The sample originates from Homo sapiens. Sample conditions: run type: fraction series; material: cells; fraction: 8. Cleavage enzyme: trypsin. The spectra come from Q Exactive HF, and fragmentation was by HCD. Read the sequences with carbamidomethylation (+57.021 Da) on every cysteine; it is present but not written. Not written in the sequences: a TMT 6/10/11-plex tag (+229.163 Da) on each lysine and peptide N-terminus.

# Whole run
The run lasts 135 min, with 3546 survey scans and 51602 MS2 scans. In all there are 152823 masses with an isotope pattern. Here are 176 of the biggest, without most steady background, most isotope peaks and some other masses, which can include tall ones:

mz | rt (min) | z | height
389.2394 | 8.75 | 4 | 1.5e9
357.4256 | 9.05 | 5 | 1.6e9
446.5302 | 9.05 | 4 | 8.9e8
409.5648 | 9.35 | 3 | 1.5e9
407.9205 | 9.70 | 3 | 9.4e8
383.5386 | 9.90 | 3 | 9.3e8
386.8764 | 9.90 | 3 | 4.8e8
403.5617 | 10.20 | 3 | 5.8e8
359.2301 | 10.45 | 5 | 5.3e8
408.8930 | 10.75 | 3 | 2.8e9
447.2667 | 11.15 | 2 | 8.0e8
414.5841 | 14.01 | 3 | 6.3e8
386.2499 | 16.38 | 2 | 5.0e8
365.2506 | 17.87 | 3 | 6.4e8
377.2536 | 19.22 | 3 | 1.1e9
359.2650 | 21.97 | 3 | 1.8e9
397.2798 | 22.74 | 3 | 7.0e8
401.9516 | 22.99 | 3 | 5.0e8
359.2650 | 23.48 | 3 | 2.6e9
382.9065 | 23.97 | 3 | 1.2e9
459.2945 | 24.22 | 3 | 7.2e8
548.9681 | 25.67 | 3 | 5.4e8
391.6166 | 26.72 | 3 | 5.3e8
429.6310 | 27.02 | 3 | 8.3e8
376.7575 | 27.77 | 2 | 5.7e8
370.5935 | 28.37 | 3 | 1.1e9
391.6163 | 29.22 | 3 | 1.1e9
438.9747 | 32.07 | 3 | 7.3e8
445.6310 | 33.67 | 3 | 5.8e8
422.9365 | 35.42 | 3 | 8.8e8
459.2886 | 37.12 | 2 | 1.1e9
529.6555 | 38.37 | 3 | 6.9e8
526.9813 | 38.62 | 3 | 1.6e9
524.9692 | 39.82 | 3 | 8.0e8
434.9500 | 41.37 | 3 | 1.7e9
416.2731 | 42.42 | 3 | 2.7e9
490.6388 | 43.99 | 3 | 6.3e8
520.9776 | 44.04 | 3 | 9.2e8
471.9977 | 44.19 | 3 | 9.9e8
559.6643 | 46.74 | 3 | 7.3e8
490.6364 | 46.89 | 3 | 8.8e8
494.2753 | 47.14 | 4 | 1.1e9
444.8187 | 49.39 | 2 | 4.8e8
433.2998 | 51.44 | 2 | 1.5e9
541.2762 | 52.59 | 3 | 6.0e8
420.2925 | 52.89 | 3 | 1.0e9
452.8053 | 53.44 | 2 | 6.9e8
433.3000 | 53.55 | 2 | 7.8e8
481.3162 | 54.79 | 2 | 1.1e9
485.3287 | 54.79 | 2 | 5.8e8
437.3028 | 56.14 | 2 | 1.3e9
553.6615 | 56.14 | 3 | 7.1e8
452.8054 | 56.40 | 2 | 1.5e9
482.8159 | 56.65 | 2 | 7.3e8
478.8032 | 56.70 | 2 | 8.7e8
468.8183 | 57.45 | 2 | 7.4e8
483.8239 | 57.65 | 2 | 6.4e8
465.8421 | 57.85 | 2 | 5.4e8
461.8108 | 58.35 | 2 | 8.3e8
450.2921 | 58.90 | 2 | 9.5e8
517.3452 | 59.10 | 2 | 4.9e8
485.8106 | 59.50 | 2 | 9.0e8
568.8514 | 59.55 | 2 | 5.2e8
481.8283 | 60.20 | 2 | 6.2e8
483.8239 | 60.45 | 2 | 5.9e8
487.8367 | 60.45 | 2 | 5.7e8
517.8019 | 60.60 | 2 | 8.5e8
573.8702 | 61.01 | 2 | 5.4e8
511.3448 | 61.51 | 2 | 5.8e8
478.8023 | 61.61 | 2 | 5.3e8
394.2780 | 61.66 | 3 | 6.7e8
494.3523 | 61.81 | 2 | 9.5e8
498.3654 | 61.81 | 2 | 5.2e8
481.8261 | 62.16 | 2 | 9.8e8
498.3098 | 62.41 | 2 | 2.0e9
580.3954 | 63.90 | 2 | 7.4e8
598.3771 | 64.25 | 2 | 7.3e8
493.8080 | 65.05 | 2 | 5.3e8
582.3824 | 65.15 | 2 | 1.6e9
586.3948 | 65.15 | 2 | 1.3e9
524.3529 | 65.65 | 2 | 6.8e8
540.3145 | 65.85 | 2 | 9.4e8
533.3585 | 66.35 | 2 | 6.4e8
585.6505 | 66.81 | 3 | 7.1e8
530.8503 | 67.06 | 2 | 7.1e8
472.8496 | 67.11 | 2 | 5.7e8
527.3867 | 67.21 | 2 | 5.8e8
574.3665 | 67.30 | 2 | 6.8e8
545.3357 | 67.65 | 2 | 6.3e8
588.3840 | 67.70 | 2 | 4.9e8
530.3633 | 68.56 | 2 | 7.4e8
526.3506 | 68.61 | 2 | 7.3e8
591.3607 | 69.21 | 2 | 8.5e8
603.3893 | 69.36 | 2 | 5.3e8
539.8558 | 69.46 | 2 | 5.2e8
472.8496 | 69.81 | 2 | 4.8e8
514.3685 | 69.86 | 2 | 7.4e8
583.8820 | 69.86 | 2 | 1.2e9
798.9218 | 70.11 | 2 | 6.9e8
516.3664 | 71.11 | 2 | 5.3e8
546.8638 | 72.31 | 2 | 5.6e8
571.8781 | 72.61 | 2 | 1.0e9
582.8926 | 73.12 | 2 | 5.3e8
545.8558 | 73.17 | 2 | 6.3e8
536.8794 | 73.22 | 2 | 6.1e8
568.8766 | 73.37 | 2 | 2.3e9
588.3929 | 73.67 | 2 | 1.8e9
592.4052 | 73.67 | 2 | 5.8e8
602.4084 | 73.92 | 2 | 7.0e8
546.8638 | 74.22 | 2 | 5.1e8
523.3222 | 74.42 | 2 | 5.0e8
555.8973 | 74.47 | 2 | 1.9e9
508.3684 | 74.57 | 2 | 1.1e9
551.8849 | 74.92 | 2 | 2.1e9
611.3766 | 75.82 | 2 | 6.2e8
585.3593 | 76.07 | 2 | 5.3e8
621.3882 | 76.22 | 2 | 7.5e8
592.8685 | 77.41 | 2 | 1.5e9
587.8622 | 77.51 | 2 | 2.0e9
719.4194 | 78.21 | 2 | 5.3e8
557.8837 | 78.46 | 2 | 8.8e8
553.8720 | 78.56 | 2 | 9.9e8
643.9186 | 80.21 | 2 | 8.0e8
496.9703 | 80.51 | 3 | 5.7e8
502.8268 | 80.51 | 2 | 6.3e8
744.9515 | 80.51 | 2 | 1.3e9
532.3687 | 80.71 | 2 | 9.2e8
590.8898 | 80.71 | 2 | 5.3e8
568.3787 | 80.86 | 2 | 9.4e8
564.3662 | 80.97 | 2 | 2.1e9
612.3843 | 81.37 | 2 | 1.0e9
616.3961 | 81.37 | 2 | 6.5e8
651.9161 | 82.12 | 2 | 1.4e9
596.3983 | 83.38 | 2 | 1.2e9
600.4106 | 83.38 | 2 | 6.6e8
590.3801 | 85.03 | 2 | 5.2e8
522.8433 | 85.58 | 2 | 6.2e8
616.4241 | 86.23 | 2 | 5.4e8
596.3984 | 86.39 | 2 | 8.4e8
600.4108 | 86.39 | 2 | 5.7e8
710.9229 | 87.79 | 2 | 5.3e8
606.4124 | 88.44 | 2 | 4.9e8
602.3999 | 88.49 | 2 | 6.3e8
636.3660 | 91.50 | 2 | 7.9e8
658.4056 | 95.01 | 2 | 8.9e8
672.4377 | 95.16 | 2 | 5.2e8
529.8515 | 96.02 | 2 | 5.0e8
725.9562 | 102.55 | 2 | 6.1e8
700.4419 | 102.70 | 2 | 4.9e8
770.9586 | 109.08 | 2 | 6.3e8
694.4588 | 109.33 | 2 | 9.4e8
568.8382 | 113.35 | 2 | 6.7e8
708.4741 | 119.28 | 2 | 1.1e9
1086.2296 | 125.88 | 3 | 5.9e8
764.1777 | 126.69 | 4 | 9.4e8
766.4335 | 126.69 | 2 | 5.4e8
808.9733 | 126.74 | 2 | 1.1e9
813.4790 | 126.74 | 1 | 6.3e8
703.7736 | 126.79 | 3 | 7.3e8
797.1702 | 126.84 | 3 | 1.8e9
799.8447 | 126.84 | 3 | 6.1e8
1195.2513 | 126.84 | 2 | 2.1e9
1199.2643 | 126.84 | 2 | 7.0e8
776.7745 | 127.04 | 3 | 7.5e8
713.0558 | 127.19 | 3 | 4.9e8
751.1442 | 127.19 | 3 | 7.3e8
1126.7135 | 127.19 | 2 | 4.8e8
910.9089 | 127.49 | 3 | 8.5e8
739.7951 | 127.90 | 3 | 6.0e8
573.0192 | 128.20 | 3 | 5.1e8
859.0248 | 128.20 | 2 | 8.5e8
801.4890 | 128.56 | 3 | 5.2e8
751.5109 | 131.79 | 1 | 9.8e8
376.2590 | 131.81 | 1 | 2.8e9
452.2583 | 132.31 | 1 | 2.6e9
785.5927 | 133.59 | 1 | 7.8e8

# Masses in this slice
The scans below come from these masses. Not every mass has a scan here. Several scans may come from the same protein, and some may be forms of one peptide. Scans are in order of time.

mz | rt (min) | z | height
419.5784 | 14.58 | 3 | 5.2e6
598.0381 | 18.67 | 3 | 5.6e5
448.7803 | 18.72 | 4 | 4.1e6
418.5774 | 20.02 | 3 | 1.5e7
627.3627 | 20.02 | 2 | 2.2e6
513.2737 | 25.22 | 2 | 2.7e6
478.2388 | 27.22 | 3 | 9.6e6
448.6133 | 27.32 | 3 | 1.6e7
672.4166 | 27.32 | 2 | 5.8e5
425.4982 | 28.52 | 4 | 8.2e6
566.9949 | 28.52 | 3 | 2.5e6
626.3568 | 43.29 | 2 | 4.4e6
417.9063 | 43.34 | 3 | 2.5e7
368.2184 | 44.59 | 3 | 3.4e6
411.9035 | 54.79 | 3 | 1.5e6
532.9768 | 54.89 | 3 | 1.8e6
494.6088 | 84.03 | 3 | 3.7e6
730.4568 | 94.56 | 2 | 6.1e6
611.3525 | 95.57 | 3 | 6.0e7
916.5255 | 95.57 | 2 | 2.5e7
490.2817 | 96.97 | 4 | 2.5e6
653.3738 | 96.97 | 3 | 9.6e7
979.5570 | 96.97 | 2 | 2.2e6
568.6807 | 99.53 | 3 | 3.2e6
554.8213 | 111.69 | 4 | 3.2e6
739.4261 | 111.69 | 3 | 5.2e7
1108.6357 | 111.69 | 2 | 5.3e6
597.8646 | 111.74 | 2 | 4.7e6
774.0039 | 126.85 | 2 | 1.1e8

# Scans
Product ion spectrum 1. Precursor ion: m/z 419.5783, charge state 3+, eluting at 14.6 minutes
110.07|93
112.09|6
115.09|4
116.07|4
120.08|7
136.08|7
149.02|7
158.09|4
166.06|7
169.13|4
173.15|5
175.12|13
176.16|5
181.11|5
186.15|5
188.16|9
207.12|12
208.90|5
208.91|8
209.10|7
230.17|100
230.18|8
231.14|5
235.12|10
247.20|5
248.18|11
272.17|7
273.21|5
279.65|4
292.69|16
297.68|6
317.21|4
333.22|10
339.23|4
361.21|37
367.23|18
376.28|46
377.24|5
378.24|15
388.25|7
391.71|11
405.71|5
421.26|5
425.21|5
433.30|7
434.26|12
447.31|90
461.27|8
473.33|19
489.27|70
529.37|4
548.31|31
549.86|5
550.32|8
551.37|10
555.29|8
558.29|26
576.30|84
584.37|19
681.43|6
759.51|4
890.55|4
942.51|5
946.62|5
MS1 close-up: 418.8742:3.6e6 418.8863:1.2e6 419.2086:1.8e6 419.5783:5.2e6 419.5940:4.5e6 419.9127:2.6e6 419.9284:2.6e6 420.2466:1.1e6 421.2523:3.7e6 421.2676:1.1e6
Rank 1: MQSPHAK
Certainty: confident
From: Sphingomyelin phosphodiesterase 4 (SMPD4, Q9NXE4)
Ions assigned:
ion	m/z
y1+	376.28
y2+	447.31
y3+	584.37
y3++	292.69
y4+	681.43
b1+	361.21
b2+	489.27
b3+	576.30
b5++	405.71
b3-H2O+	558.29
a1+	333.22
a2+	461.27
a3+	548.31
int. HA-CO	181.11
int. PH-CO	207.12
int. HA	209.10
int. PH	235.12
imm H	110.07
tag ion	230.17

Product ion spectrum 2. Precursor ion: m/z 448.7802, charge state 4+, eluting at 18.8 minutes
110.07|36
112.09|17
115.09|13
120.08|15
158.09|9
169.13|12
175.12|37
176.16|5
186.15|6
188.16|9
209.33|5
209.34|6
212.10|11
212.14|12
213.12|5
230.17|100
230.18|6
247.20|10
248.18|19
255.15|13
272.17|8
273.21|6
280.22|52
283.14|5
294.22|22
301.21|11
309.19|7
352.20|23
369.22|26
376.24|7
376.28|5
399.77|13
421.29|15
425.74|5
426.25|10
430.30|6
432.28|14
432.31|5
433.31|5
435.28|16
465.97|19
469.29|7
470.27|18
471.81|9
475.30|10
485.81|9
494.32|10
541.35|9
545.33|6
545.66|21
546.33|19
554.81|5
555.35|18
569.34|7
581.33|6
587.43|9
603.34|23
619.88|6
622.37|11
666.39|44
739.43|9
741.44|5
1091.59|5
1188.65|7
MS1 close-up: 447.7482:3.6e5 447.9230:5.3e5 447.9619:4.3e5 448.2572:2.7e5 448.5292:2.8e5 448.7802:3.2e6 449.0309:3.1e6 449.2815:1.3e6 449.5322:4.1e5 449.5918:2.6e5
Rank 1: KPNATRPVTPPR
Certainty: confident
From: Serine/threonine-protein phosphatase PP1-gamma catalytic subunit (PPP1CC, P36873)
Ions assigned:
ion	m/z
y1+	175.12
y2+	272.17
y3+	369.22
y4+	470.27
y5+	569.34
y6+	666.39
y10++	554.81
y11++	603.34
b1+	587.43
b1++	294.22
b3++	399.77
b4++	435.28
b5++	485.81
b6+++	376.24
b9+++	475.30
y1-NH3+	158.09
y2-NH3+	255.15
y3-NH3+	352.20
y10-NH3+	1091.59
y11-NH3+	1188.65
b6-NH3++	555.35
int. PNA	283.14
int. ATRP	426.25
imm R-NH3	112.09
tag ion	230.17

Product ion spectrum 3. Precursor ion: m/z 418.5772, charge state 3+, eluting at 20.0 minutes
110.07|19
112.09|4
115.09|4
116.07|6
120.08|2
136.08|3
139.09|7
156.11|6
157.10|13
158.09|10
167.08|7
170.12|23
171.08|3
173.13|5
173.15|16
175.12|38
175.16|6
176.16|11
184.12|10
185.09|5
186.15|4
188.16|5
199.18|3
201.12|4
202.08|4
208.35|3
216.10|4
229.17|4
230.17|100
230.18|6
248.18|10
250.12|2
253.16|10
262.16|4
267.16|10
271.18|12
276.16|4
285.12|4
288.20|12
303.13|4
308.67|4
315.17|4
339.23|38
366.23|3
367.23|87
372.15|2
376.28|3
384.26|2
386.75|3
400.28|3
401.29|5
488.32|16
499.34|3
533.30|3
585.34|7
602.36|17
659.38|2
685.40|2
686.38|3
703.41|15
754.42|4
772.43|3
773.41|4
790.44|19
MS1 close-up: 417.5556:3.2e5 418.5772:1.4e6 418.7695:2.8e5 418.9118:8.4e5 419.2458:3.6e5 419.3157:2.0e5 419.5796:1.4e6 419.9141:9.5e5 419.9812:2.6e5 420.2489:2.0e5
Rank 1: HPSTNSLLR
Certainty: confident
From: NADH dehydrogenase [ubiquinone] 1 alpha subcomplex assembly factor 4 (NDUFAF4, Q9P032)
Ions assigned:
ion	m/z
y1+	175.12
y2+	288.20
y3+	401.29
y4+	488.32
y5+	602.36
y6+	703.41
y7+	790.44
b1+	367.23
b1++	184.12
b3++	276.16
y1-NH3+	158.09
y2-NH3+	271.18
y3-NH3+	384.26
y5-NH3+	585.34
y6-H2O+	685.40
y6-NH3+	686.38
y7-H2O+	772.43
y7-NH3+	773.41
b3-H2O+	533.30
b3-H2O++	267.16
a1+	339.23
int. PS-CO	157.10
int. PS-H2O	167.08
int. SL-CO	173.13
int. PS	185.09
int. SL	201.12
int. NS	202.08
int. TN	216.10
int. STN-H2O	285.12
int. STN	303.13
int. NSL	315.17
imm H	110.07
imm R-NH3	112.09
tag ion	230.17

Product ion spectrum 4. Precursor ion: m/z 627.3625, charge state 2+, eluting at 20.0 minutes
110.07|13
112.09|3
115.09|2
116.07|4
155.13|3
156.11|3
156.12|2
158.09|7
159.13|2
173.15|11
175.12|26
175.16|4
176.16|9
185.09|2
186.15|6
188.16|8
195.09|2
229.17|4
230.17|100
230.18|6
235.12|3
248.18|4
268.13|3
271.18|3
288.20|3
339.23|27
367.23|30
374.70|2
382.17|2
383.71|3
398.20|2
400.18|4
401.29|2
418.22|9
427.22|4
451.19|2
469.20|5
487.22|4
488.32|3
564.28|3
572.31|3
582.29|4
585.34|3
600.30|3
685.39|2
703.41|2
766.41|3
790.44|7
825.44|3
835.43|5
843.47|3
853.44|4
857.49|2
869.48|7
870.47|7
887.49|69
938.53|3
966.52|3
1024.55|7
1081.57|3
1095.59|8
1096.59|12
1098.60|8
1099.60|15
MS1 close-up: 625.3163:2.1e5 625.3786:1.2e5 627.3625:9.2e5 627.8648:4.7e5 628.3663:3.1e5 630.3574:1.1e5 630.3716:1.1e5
Same neutral mass as scan 3, in a different charge state and at about the same time. The peaks in common include scan 3's b1+, y1+, y2+, y3+, y4+, y6+ and y7+.
Rank 1: HPSTNSLLR
Certainty: confident
From: NADH dehydrogenase [ubiquinone] 1 alpha subcomplex assembly factor 4 (NDUFAF4, Q9P032)
Ions assigned:
ion	m/z
y1+	175.12
y2+	288.20
y3+	401.29
y4+	488.32
y6+	703.41
y7+	790.44
y8+	887.49
b1+	367.23
b5+	766.41
b5++	383.71
b6+	853.44
b6++	427.22
b7+	966.52
y1-NH3+	158.09
y2-NH3+	271.18
y5-NH3+	585.34
y8-H2O+	869.48
y8-NH3+	870.47
b5-H2O++	374.70
b6-H2O+	835.43
b6-H2O++	418.22
a1+	339.23
a6+	825.44
a7+	938.53
int. PS	185.09
int. PSTN	400.18
int. PSTNS	487.22
int. PSTNSL	600.30
imm H	110.07
imm R-NH3	112.09
tag ion	230.17

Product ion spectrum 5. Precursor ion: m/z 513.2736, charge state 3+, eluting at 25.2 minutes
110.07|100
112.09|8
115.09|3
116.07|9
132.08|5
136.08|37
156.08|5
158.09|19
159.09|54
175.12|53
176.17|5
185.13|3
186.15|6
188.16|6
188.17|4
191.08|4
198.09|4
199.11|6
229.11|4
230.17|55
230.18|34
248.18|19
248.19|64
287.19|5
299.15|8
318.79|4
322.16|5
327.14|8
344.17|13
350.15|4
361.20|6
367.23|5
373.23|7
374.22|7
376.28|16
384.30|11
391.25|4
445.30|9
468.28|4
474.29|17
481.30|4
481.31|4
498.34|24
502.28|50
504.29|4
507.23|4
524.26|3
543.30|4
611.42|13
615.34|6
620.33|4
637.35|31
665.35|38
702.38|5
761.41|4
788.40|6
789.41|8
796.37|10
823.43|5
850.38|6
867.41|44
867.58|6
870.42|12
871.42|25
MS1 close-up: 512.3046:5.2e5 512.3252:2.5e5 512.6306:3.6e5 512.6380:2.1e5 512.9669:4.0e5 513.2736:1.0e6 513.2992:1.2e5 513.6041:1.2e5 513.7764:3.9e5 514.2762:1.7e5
Rank 1: unknown

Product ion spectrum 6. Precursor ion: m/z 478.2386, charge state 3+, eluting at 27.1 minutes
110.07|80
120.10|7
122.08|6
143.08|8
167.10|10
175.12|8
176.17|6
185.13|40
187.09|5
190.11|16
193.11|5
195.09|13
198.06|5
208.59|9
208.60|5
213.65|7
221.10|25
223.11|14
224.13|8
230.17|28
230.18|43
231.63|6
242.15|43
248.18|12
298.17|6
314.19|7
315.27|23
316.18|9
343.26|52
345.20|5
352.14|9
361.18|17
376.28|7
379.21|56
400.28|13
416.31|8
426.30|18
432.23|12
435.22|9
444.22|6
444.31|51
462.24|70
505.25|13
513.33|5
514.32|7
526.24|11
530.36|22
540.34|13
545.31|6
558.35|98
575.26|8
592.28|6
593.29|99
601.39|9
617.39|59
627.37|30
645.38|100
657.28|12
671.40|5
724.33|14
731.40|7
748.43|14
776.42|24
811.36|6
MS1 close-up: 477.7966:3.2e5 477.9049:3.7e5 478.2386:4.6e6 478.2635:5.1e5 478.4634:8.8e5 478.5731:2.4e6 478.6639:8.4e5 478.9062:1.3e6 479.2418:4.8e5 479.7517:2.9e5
Rank 1: unknown

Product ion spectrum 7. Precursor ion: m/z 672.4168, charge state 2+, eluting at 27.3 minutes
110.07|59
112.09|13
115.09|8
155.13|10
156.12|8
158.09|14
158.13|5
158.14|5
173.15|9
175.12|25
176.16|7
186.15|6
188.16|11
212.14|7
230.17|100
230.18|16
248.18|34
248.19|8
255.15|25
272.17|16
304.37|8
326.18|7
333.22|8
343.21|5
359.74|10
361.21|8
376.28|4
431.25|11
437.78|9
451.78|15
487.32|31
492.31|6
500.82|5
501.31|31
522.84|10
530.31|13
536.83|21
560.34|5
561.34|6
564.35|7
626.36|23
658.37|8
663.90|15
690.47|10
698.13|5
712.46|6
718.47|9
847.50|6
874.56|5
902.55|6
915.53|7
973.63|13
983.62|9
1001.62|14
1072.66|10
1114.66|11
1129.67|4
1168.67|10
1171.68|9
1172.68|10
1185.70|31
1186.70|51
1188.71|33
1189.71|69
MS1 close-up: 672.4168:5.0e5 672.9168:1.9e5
Rank 1: MKPSVAPR
Certainty: confident
From: NADH dehydrogenase [ubiquinone] 1 alpha subcomplex assembly factor 4 (NDUFAF4, Q9P032)
Ions assigned:
ion	m/z
y1+	175.12
y2+	272.17
y3+	343.21
y6+	626.36
y7+	983.62
y7++	492.31
b1+	361.21
b2+	718.47
b4+	902.55
b4++	451.78
b5+	1001.62
b5++	501.31
b6+	1072.66
b6++	536.83
y1-NH3+	158.09
y2-NH3+	255.15
y3-NH3+	326.18
a1+	333.22
a2+	690.47
a4+	874.56
a5+	973.63
precursor-NH3++	663.90
imm R-NH3	112.09
tag ion	230.17

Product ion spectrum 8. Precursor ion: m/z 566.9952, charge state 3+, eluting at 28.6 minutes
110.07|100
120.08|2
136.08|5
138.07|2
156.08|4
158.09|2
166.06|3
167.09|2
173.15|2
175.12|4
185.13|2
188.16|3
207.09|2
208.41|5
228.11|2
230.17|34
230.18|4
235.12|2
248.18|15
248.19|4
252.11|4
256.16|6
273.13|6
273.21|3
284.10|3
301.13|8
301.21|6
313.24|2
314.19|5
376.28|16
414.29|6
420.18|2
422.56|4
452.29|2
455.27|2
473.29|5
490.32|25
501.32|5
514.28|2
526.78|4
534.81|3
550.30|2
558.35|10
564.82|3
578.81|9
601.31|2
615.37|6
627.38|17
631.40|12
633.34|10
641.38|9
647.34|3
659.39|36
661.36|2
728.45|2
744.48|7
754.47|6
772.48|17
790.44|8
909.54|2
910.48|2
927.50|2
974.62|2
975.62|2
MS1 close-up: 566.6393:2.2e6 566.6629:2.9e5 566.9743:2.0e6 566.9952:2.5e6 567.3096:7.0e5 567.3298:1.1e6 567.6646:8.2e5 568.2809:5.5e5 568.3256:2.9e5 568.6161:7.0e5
Rank 1: ALSGTIHYHNK
Certainty: confident
From: Glycerol-3-phosphate acyltransferase 3 (GPAT3, Q53EU6)
Ions assigned:
ion	m/z
y1+	376.28
y2+	490.32
y3+	627.38
y3++	314.19
y4+	790.44
y5+	927.50
b1+	301.21
b2+	414.29
b3+	501.32
b4+	558.35
b5+	659.39
b6+	772.48
b7+	909.54
b7++	455.27
y2-NH3+	473.29
y5-NH3+	910.48
b5-H2O+	641.38
b6-H2O+	754.47
a1+	273.21
a5+	631.40
a6+	744.48
int. HN	252.11
int. HY-CO	273.13
int. HY	301.13
imm H	110.07
imm Y	136.08
tag ion	230.17

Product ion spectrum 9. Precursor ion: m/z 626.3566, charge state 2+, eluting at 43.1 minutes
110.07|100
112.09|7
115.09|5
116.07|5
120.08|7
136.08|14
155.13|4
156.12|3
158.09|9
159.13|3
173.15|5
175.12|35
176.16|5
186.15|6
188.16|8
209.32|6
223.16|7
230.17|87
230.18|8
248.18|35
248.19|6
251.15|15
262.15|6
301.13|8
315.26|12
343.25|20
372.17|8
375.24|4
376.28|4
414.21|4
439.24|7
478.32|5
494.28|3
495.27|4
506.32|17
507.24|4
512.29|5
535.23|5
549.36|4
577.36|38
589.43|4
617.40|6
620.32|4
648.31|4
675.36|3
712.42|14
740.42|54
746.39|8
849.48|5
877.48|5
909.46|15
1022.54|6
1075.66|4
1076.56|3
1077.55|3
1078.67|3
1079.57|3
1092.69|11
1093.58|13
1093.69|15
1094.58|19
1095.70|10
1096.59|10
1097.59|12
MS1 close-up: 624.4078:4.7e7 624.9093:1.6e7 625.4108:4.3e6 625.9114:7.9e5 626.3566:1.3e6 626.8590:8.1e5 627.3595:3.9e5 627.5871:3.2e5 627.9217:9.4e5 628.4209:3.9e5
Rank 1: LYAYHLSR
Certainty: confident
From: Dipeptidyl peptidase 3 (DPP3, Q9NY33)
Ions assigned:
ion	m/z
y1+	175.12
y2+	262.15
y3+	375.24
y4+	512.29
y5+	675.36
y6+	746.39
y7+	909.46
b1+	343.25
b2+	506.32
b3+	577.36
b4+	740.42
b5+	877.48
b5++	439.24
y1-NH3+	158.09
y4-H2O+	494.28
y4-NH3+	495.27
a1+	315.26
a2+	478.32
a3+	549.36
a4+	712.42
a5+	849.48
int. HL-CO	223.16
int. HL	251.15
int. YH	301.13
int. AYH	372.17
int. YHL	414.21
int. YAYH	535.23
imm H	110.07
imm R-NH3	112.09
imm Y	136.08
tag ion	230.17

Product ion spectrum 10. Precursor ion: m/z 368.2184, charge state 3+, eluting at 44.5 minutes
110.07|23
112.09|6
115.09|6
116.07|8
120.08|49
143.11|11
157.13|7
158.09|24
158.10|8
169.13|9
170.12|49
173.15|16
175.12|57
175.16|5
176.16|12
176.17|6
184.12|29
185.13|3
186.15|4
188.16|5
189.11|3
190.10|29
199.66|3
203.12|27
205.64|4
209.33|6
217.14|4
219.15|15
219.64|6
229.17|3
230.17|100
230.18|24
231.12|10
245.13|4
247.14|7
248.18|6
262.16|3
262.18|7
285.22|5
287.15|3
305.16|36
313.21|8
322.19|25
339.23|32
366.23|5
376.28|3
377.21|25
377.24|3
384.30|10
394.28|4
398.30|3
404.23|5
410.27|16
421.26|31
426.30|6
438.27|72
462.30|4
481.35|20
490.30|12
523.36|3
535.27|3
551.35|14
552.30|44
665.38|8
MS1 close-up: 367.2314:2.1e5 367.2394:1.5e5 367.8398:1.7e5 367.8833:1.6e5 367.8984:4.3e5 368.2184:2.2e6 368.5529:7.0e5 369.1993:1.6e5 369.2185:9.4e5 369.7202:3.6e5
Rank 1: HALMVFR
Certainty: confident
From: Sphingomyelin phosphodiesterase 4 (SMPD4, Q9NXE4)
Ions assigned:
ion	m/z
y1+	175.12
y2+	322.19
y3+	421.26
y4+	552.30
y5+	665.38
b1++	184.12
b2+	438.27
b2++	219.64
b3+	551.35
y1-NH3+	158.09
y2-NH3+	305.16
y3-NH3+	404.23
y4-NH3+	535.27
a1+	339.23
a2+	410.27
a3+	523.36
int. AL-CO	157.13
int. AL	185.13
int. MV-CO	203.12
int. LM-CO	217.14
int. VF-CO	219.15
int. MV	231.12
int. LM	245.13
int. VF	247.14
imm H	110.07
imm R-NH3	112.09
imm F	120.08
tag ion	230.17

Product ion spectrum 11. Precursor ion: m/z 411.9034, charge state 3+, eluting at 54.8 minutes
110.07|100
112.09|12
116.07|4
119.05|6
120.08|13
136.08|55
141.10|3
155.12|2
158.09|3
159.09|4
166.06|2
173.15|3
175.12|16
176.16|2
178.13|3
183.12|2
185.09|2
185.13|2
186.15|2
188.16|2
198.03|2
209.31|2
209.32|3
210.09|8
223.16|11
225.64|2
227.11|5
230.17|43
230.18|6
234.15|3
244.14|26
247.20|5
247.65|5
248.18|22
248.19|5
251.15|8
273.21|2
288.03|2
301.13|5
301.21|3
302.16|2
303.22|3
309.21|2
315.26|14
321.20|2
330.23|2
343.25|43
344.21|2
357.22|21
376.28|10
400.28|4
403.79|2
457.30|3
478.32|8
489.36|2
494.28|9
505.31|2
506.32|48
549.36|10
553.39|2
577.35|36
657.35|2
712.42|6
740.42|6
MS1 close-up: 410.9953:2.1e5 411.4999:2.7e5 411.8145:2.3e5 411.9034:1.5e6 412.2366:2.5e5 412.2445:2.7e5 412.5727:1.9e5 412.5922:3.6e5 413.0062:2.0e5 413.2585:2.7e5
Against scan 9, this peptide measures about 18.01 Da lighter. The peaks in common include that scan's b1+, b2+, b3+, b4+ and y1+. Shifted by that mass: that scan's y2+ to 244.14, y3+ to 357.22, y4+ to 494.28, y5+ to 657.35.
Rank 1: LYAYHLS[Dehydrated]R
Certainty: probable
From: Dipeptidyl peptidase 3 (DPP3, Q9NY33)
Ions assigned:
ion	m/z
y1+	175.12
y2+	244.14
y3+	357.22
y4+	494.28
y4++	247.65
y5+	657.35
b1+	343.25
b2+	506.32
b3+	577.35
b4+	740.42
y1-NH3+	158.09
y2-NH3+	227.11
a1+	315.26
a2+	478.32
a3+	549.36
a4+	712.42
int. HL-CO	223.16
int. HL	251.15
int. YH	301.13
imm H	110.07
imm R-NH3	112.09
imm Y	136.08
tag ion	230.17

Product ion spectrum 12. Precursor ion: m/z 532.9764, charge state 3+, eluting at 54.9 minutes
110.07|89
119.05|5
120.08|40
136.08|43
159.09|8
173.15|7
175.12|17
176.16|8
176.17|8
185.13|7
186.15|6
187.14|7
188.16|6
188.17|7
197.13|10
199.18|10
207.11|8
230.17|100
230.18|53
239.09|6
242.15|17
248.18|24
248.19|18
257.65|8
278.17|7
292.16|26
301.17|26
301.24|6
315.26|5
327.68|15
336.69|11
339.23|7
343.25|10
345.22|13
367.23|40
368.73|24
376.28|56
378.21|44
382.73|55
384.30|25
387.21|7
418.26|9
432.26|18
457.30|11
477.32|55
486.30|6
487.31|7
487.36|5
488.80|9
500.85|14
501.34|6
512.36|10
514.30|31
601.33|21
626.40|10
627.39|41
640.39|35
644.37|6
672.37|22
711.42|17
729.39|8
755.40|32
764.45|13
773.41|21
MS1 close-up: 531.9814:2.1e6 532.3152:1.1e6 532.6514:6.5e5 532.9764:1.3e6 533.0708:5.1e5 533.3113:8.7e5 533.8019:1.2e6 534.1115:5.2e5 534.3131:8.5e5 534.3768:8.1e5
Rank 1: HFSATLAYTK
Certainty: confident
From: Dedicator of cytokinesis protein 1 (DOCK1, Q14185)
Ions assigned:
ion	m/z
y1+	376.28
y2+	477.32
y3+	640.39
y4+	711.42
b1+	367.23
b2+	514.30
b2++	257.65
b3+	601.33
b3++	301.17
b4+	672.37
b4++	336.69
b5+	773.41
b5++	387.21
b3-H2O++	292.16
b4-H2O++	327.68
b5-H2O+	755.40
b5-H2O++	378.21
a1+	339.23
a2+	486.30
a4+	644.37
int. LA	185.13
imm H	110.07
imm F	120.08
imm Y	136.08
tag ion	230.17

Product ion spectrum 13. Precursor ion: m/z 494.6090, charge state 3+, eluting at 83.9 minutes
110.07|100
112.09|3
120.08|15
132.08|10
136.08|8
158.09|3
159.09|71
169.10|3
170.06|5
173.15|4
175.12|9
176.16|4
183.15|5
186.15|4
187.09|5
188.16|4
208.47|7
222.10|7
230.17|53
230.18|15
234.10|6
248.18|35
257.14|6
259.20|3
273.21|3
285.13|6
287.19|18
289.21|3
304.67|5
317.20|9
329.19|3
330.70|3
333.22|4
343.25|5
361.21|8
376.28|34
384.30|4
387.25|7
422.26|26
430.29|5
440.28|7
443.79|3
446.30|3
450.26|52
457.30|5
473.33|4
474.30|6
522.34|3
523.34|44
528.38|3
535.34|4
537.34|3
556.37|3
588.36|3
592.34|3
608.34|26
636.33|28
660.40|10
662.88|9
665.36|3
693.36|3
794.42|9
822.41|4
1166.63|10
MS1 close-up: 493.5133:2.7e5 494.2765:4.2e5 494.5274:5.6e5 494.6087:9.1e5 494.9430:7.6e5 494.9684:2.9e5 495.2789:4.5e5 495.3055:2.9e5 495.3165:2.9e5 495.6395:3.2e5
Rank 1: GYWWHFK
Certainty: confident
From: Mediator of RNA polymerase II transcription subunit 6 (MED6, O75586)
Ions assigned:
ion	m/z
y1+	376.28
y2+	523.34
y3+	660.40
y3++	330.70
b1+	287.19
b2+	450.26
b3+	636.33
b4+	822.41
a1+	259.20
a2+	422.26
a3+	608.34
a4+	794.42
int. HF-CO	257.14
int. HF	285.13
imm H	110.07
imm F	120.08
imm Y	136.08
imm W	159.09
tag ion	230.17

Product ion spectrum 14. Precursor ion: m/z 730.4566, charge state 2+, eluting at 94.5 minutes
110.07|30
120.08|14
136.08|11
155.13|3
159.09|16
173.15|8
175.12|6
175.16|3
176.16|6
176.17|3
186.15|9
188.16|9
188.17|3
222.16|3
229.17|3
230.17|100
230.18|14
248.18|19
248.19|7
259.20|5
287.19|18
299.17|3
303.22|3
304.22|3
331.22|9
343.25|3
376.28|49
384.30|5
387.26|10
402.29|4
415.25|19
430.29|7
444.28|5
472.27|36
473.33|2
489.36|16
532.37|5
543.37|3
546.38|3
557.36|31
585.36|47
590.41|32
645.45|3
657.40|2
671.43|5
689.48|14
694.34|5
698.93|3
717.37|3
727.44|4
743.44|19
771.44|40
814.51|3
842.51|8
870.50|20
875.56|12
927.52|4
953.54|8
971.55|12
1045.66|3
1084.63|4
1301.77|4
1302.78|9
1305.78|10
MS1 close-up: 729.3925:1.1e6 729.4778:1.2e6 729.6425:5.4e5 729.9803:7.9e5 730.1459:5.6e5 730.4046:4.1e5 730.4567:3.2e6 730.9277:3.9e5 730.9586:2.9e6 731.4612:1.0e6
Rank 1: GQGLWVTLK
Certainty: confident
From: Dedicator of cytokinesis protein 1 (DOCK1, Q14185)
Ions assigned:
ion	m/z
y1+	376.28
y2+	489.36
y3+	590.41
y4+	689.48
y5+	875.56
y7+	1045.66
b1+	287.19
b2+	415.25
b3+	472.27
b4+	585.36
b5+	771.44
b6+	870.50
b7+	971.55
b8+	1084.63
b7-H2O+	953.54
a1+	259.20
a2+	387.26
a3+	444.28
a4+	557.36
a5+	743.44
a6+	842.51
int. QGL	299.17
imm W	159.09
tag ion	230.17

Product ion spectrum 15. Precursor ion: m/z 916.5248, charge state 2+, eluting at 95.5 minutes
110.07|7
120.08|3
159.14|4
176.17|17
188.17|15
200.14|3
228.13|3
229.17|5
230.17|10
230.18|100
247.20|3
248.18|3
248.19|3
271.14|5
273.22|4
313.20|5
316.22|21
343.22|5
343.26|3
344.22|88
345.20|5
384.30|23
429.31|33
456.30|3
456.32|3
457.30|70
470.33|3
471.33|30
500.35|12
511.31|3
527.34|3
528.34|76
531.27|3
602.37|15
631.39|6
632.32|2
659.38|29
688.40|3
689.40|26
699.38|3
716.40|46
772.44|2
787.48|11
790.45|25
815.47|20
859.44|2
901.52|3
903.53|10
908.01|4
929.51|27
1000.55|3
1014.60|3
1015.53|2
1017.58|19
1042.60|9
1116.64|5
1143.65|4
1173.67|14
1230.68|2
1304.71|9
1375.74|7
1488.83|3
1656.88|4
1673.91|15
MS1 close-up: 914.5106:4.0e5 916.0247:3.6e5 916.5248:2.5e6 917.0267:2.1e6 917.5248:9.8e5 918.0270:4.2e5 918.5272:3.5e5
Rank 1: unidentified

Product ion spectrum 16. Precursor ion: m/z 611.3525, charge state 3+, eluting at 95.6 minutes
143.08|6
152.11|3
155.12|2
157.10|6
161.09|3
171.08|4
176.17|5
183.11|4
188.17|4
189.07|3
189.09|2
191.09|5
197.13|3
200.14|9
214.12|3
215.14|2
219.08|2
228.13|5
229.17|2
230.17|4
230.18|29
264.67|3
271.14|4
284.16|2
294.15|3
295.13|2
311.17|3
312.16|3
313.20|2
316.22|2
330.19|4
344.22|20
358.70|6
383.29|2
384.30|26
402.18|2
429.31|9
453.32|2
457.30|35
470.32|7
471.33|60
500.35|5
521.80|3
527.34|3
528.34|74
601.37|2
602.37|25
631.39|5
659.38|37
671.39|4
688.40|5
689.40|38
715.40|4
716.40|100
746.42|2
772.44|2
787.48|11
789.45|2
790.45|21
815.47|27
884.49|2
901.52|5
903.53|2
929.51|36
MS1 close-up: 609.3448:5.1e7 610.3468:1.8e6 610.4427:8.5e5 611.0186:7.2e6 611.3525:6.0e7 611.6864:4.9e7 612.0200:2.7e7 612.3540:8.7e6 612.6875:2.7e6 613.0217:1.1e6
Rank 1: unidentified

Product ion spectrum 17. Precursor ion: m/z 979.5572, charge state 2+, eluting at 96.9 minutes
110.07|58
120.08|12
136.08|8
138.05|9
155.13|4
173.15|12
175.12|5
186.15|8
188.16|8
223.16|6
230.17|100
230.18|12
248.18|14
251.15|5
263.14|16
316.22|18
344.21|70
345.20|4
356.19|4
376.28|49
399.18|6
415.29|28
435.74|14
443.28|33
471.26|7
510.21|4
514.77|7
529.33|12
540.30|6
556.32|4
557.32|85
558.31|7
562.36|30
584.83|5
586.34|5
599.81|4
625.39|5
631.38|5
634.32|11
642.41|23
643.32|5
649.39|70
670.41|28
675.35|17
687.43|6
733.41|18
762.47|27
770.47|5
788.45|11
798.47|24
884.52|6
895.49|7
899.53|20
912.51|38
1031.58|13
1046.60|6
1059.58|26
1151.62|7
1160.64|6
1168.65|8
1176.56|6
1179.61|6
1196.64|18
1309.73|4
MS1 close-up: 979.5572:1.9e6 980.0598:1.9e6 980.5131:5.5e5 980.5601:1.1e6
Rank 1: NVNIQNFHISWK
Certainty: confident
From: Alpha-actinin-1 (ACTN1, P12814)
Ions assigned:
ion	m/z
y1+	376.28
y2+	562.36
y3+	649.39
y4+	762.47
y5+	899.53
y6+	1046.60
y7+	1160.64
b1+	344.21
b2+	443.28
b3+	557.32
b4+	670.41
b5+	798.47
b6+	912.51
b7+	1059.58
b8+	1196.64
b9+	1309.73
y3-H2O+	631.38
b3-NH3+	540.30
b6-NH3+	895.49
b8-NH3+	1179.61
a1+	316.22
a2+	415.29
a3+	529.33
a4+	642.41
a5+	770.47
a6+	884.52
a7+	1031.58
a8+	1168.65
int. HI-CO	223.16
int. HI	251.15
int. NIQ	356.19
int. NFH	399.18
imm H	110.07
imm F	120.08
tag ion	230.17

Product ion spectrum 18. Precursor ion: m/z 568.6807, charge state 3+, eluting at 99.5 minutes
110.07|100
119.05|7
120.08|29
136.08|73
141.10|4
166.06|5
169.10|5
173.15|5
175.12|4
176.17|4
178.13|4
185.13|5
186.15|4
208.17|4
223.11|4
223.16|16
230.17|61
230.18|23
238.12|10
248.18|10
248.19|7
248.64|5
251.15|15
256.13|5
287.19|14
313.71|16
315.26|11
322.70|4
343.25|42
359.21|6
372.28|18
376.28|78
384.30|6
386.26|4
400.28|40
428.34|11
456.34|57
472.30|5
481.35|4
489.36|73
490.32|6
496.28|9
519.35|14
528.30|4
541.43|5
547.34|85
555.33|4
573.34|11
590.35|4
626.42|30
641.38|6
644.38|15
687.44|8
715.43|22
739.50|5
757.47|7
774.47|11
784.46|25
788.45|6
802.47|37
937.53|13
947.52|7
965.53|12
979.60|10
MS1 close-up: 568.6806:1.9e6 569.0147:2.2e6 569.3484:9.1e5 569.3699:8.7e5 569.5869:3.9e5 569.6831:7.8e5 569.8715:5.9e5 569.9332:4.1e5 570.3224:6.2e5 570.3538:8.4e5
Rank 1: GIFPASYIHLK
Certainty: confident
From: Dedicator of cytokinesis protein 1 (DOCK1, Q14185)
Ions assigned:
ion	m/z
y1+	376.28
y2+	489.36
y3+	626.42
y3++	313.71
y4+	739.50
b1+	287.19
b2+	400.28
b3+	547.34
b5+	715.43
b6+	802.47
b7+	965.53
b6-H2O+	784.46
b7-H2O+	947.52
a2+	372.28
a3+	519.35
a5+	687.44
a6+	774.47
a7+	937.53
int. PA-CO	141.10
int. PA	169.10
int. IH-CO	223.16
int. PAS-H2O	238.12
int. IH	251.15
int. PAS	256.13
imm H	110.07
imm F	120.08
imm Y	136.08
tag ion	230.17

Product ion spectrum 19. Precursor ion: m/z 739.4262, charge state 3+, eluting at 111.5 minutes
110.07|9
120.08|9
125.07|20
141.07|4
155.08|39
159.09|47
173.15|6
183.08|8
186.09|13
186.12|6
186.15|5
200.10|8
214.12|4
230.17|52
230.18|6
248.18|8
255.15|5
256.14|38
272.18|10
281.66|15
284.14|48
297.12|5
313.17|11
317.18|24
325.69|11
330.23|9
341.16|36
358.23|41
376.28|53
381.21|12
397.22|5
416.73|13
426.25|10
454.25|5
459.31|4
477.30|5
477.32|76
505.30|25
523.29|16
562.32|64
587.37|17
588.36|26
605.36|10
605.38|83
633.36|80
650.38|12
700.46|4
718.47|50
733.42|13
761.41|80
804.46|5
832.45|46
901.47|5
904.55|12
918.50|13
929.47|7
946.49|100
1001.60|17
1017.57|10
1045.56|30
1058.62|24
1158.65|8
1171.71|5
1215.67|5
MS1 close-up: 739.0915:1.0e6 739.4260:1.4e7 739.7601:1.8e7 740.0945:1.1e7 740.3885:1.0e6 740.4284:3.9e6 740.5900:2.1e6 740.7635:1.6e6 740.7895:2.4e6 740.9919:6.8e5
Rank 1: QFGAQANVIGPWIQTK
Certainty: confident
From: Alpha-actinin-1 (ACTN1, P12814)
Ions assigned:
ion	m/z
y1+	376.28
y2+	477.32
y3+	605.38
y4+	718.47
y5+	904.55
y6+	1001.60
y7+	1058.62
y8+	1171.71
b1+	358.23
b2+	505.30
b3+	562.32
b4+	633.36
b5+	761.41
b6+	832.45
b7+	946.49
b8+	1045.56
b9+	1158.65
b10+	1215.67
y2-H2O+	459.31
y3-H2O+	587.37
y3-NH3+	588.36
y4-H2O+	700.46
b7-NH3+	929.47
a1+	330.23
a2+	477.30
a4+	605.36
a6+	804.46
a7+	918.50
a8+	1017.57
precursor-H2O+++	733.42
int. GP	155.08
int. AN	186.09
int. NV-CO	186.12
int. AQ	200.10
int. NV	214.12
int. PW-CO	256.14
int. PW	284.14
int. GPW	341.16
int. PWI	397.22
int. IGPW	454.25
imm F	120.08
imm W	159.09
tag ion	230.17

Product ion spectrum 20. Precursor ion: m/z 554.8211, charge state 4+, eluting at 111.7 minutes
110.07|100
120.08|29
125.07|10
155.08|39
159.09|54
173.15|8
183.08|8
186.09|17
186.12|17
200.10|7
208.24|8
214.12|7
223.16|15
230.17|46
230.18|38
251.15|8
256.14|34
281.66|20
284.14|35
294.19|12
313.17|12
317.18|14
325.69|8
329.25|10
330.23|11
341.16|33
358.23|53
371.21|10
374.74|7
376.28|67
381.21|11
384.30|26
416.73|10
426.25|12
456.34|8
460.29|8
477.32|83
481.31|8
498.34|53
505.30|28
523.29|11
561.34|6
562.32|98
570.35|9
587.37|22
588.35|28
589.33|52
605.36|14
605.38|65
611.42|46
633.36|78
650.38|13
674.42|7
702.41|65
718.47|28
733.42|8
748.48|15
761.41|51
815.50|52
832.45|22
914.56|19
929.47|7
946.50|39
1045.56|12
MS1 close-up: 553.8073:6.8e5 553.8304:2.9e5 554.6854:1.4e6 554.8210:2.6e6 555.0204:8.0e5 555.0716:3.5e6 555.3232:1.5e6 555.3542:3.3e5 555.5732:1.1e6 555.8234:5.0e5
The same neutral mass as scan 19, in a different charge state and at about the same time. Recurring here: that scan's b5+, b6+, b7+, b8+, y1+, y2+, y3+ and y4+.
Rank 1: QFGAQANVIGPWIQTK
Certainty: confident
From: Alpha-actinin-1 (ACTN1, P12814)
Ions assigned:
ion	m/z
y1+	376.28
y2+	477.32
y3+	605.38
y4+	718.47
b1+	358.23
b2+	505.30
b3+	562.32
b4+	633.36
b5+	761.41
b6+	832.45
b7+	946.50
b8+	1045.56
y3-H2O+	587.37
y3-NH3+	588.35
y3-H2O++	294.19
b7-NH3+	929.47
a1+	330.23
a4+	605.36
a5+	733.42
int. GP	155.08
int. AN	186.09
int. NV-CO	186.12
int. AQ	200.10
int. NV	214.12
int. PW-CO	256.14
int. PW	284.14
int. GPW	341.16
imm F	120.08
imm W	159.09
tag ion	230.17

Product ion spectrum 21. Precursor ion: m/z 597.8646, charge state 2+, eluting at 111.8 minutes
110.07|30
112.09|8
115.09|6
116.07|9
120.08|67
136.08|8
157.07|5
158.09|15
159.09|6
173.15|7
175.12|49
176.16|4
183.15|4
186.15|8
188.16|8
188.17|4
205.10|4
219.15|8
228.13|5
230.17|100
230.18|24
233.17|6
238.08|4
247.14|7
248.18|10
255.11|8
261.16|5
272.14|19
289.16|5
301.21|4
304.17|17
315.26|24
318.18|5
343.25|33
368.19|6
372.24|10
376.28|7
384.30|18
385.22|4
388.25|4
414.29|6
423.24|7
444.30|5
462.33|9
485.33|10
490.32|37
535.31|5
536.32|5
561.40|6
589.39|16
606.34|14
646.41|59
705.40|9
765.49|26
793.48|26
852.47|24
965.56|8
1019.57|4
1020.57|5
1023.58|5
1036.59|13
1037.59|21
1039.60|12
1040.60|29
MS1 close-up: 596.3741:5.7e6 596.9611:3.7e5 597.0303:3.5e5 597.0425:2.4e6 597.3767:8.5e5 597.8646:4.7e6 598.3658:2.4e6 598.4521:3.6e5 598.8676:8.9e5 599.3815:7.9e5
Rank 1: LFVGFLNR
Certainty: confident
From: Sphingomyelin phosphodiesterase 4 (SMPD4, Q9NXE4)
Ions assigned:
ion	m/z
y1+	175.12
y2+	289.16
y5+	606.34
y6+	705.40
y7+	852.47
b1+	343.25
b2+	490.32
b3+	589.39
b4+	646.41
b5+	793.48
y1-NH3+	158.09
y2-NH3+	272.14
y3-NH3+	385.22
a1+	315.26
a2+	462.33
a3+	561.40
a5+	765.49
int. GF	205.10
int. FV-CO	219.15
int. LN	228.13
int. FL-CO	233.17
int. FV	247.14
int. FL	261.16
int. FVG	304.17
int. GFL	318.18
imm R-NH3	112.09
imm F	120.08
tag ion	230.17

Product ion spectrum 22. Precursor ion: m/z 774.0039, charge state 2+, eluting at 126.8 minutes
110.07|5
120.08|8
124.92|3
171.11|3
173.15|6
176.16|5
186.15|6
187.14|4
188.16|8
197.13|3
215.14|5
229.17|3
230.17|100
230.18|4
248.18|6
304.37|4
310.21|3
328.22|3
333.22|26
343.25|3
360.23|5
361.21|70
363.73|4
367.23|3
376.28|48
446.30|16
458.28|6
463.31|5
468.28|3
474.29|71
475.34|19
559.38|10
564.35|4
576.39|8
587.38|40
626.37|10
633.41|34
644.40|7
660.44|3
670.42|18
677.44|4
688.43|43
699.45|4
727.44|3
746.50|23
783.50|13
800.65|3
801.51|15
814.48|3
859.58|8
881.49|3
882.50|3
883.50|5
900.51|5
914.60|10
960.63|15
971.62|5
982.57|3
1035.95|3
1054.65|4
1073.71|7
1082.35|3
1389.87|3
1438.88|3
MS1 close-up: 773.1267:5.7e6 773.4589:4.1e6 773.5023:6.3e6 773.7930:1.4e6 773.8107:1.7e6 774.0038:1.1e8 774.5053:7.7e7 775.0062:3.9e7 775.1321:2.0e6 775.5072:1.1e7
Rank 1: none found

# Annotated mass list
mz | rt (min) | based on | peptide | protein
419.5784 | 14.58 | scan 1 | MQSPHAK | SMPD4
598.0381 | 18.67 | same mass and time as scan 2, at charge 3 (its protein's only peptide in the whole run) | KPNATRPVTPPR | PPP1CC (rests on one peptide)
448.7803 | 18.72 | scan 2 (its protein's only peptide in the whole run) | KPNATRPVTPPR | PPP1CC (rests on one peptide)
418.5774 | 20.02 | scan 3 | HPSTNSLLR | NDUFAF4
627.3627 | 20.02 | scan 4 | HPSTNSLLR | NDUFAF4
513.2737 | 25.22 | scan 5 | unassigned | -
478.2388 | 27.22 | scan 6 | unassigned | -
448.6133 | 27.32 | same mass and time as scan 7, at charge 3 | MKPSVAPR | NDUFAF4
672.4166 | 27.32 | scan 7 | MKPSVAPR | NDUFAF4
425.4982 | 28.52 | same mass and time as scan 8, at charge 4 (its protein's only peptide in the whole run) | ALSGTIHYHNK | GPAT3 (rests on one peptide)
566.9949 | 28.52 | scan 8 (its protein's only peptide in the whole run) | ALSGTIHYHNK | GPAT3 (rests on one peptide)
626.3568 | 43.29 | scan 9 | LYAYHLSR | DPP3
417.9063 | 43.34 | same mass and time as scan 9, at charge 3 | LYAYHLSR | DPP3
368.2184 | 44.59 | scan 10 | HALMVFR | SMPD4
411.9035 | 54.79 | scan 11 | LYAYHLS[Dehydrated]R | DPP3
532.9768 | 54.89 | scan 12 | HFSATLAYTK | DOCK1
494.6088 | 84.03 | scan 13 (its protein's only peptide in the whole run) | GYWWHFK | MED6 (rests on one peptide)
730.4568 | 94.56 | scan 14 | GQGLWVTLK | DOCK1
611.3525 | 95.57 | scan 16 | unassigned | -
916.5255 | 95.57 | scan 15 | unassigned | -
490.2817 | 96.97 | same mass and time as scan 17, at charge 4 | NVNIQNFHISWK | ACTN1
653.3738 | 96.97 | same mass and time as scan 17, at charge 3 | NVNIQNFHISWK | ACTN1
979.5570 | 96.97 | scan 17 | NVNIQNFHISWK | ACTN1
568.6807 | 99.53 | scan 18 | GIFPASYIHLK | DOCK1
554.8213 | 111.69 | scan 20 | QFGAQANVIGPWIQTK | ACTN1
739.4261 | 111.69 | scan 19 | QFGAQANVIGPWIQTK | ACTN1
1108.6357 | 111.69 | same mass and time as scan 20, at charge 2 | QFGAQANVIGPWIQTK | ACTN1
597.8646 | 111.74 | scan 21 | LFVGFLNR | SMPD4
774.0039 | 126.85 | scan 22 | unassigned | -

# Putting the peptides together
- Scans 1, 10 and 21: 3 peptides of Sphingomyelin phosphodiesterase 4 (SMPD4, Q9NXE4). These scans cover residues 321-327, 483-490 and 501-507 of its 866 residues.
- Scans 3, 4 and 7: 2 peptides of NADH dehydrogenase [ubiquinone] 1 alpha subcomplex assembly factor 4 (NDUFAF4, Q9P032). These scans cover residues 25-41 of its 175 residues.
- Scans 12, 14 and 18: 3 peptides of Dedicator of cytokinesis protein 1 (DOCK1, Q14185). These scans cover residues 58-68, 378-386 and 705-714 of its 1865 residues.
- Scans 17, 19 and 20: 2 peptides of Alpha-actinin-1 (ACTN1, P12814). These scans cover residues 163-174 and 634-649 of its 892 residues.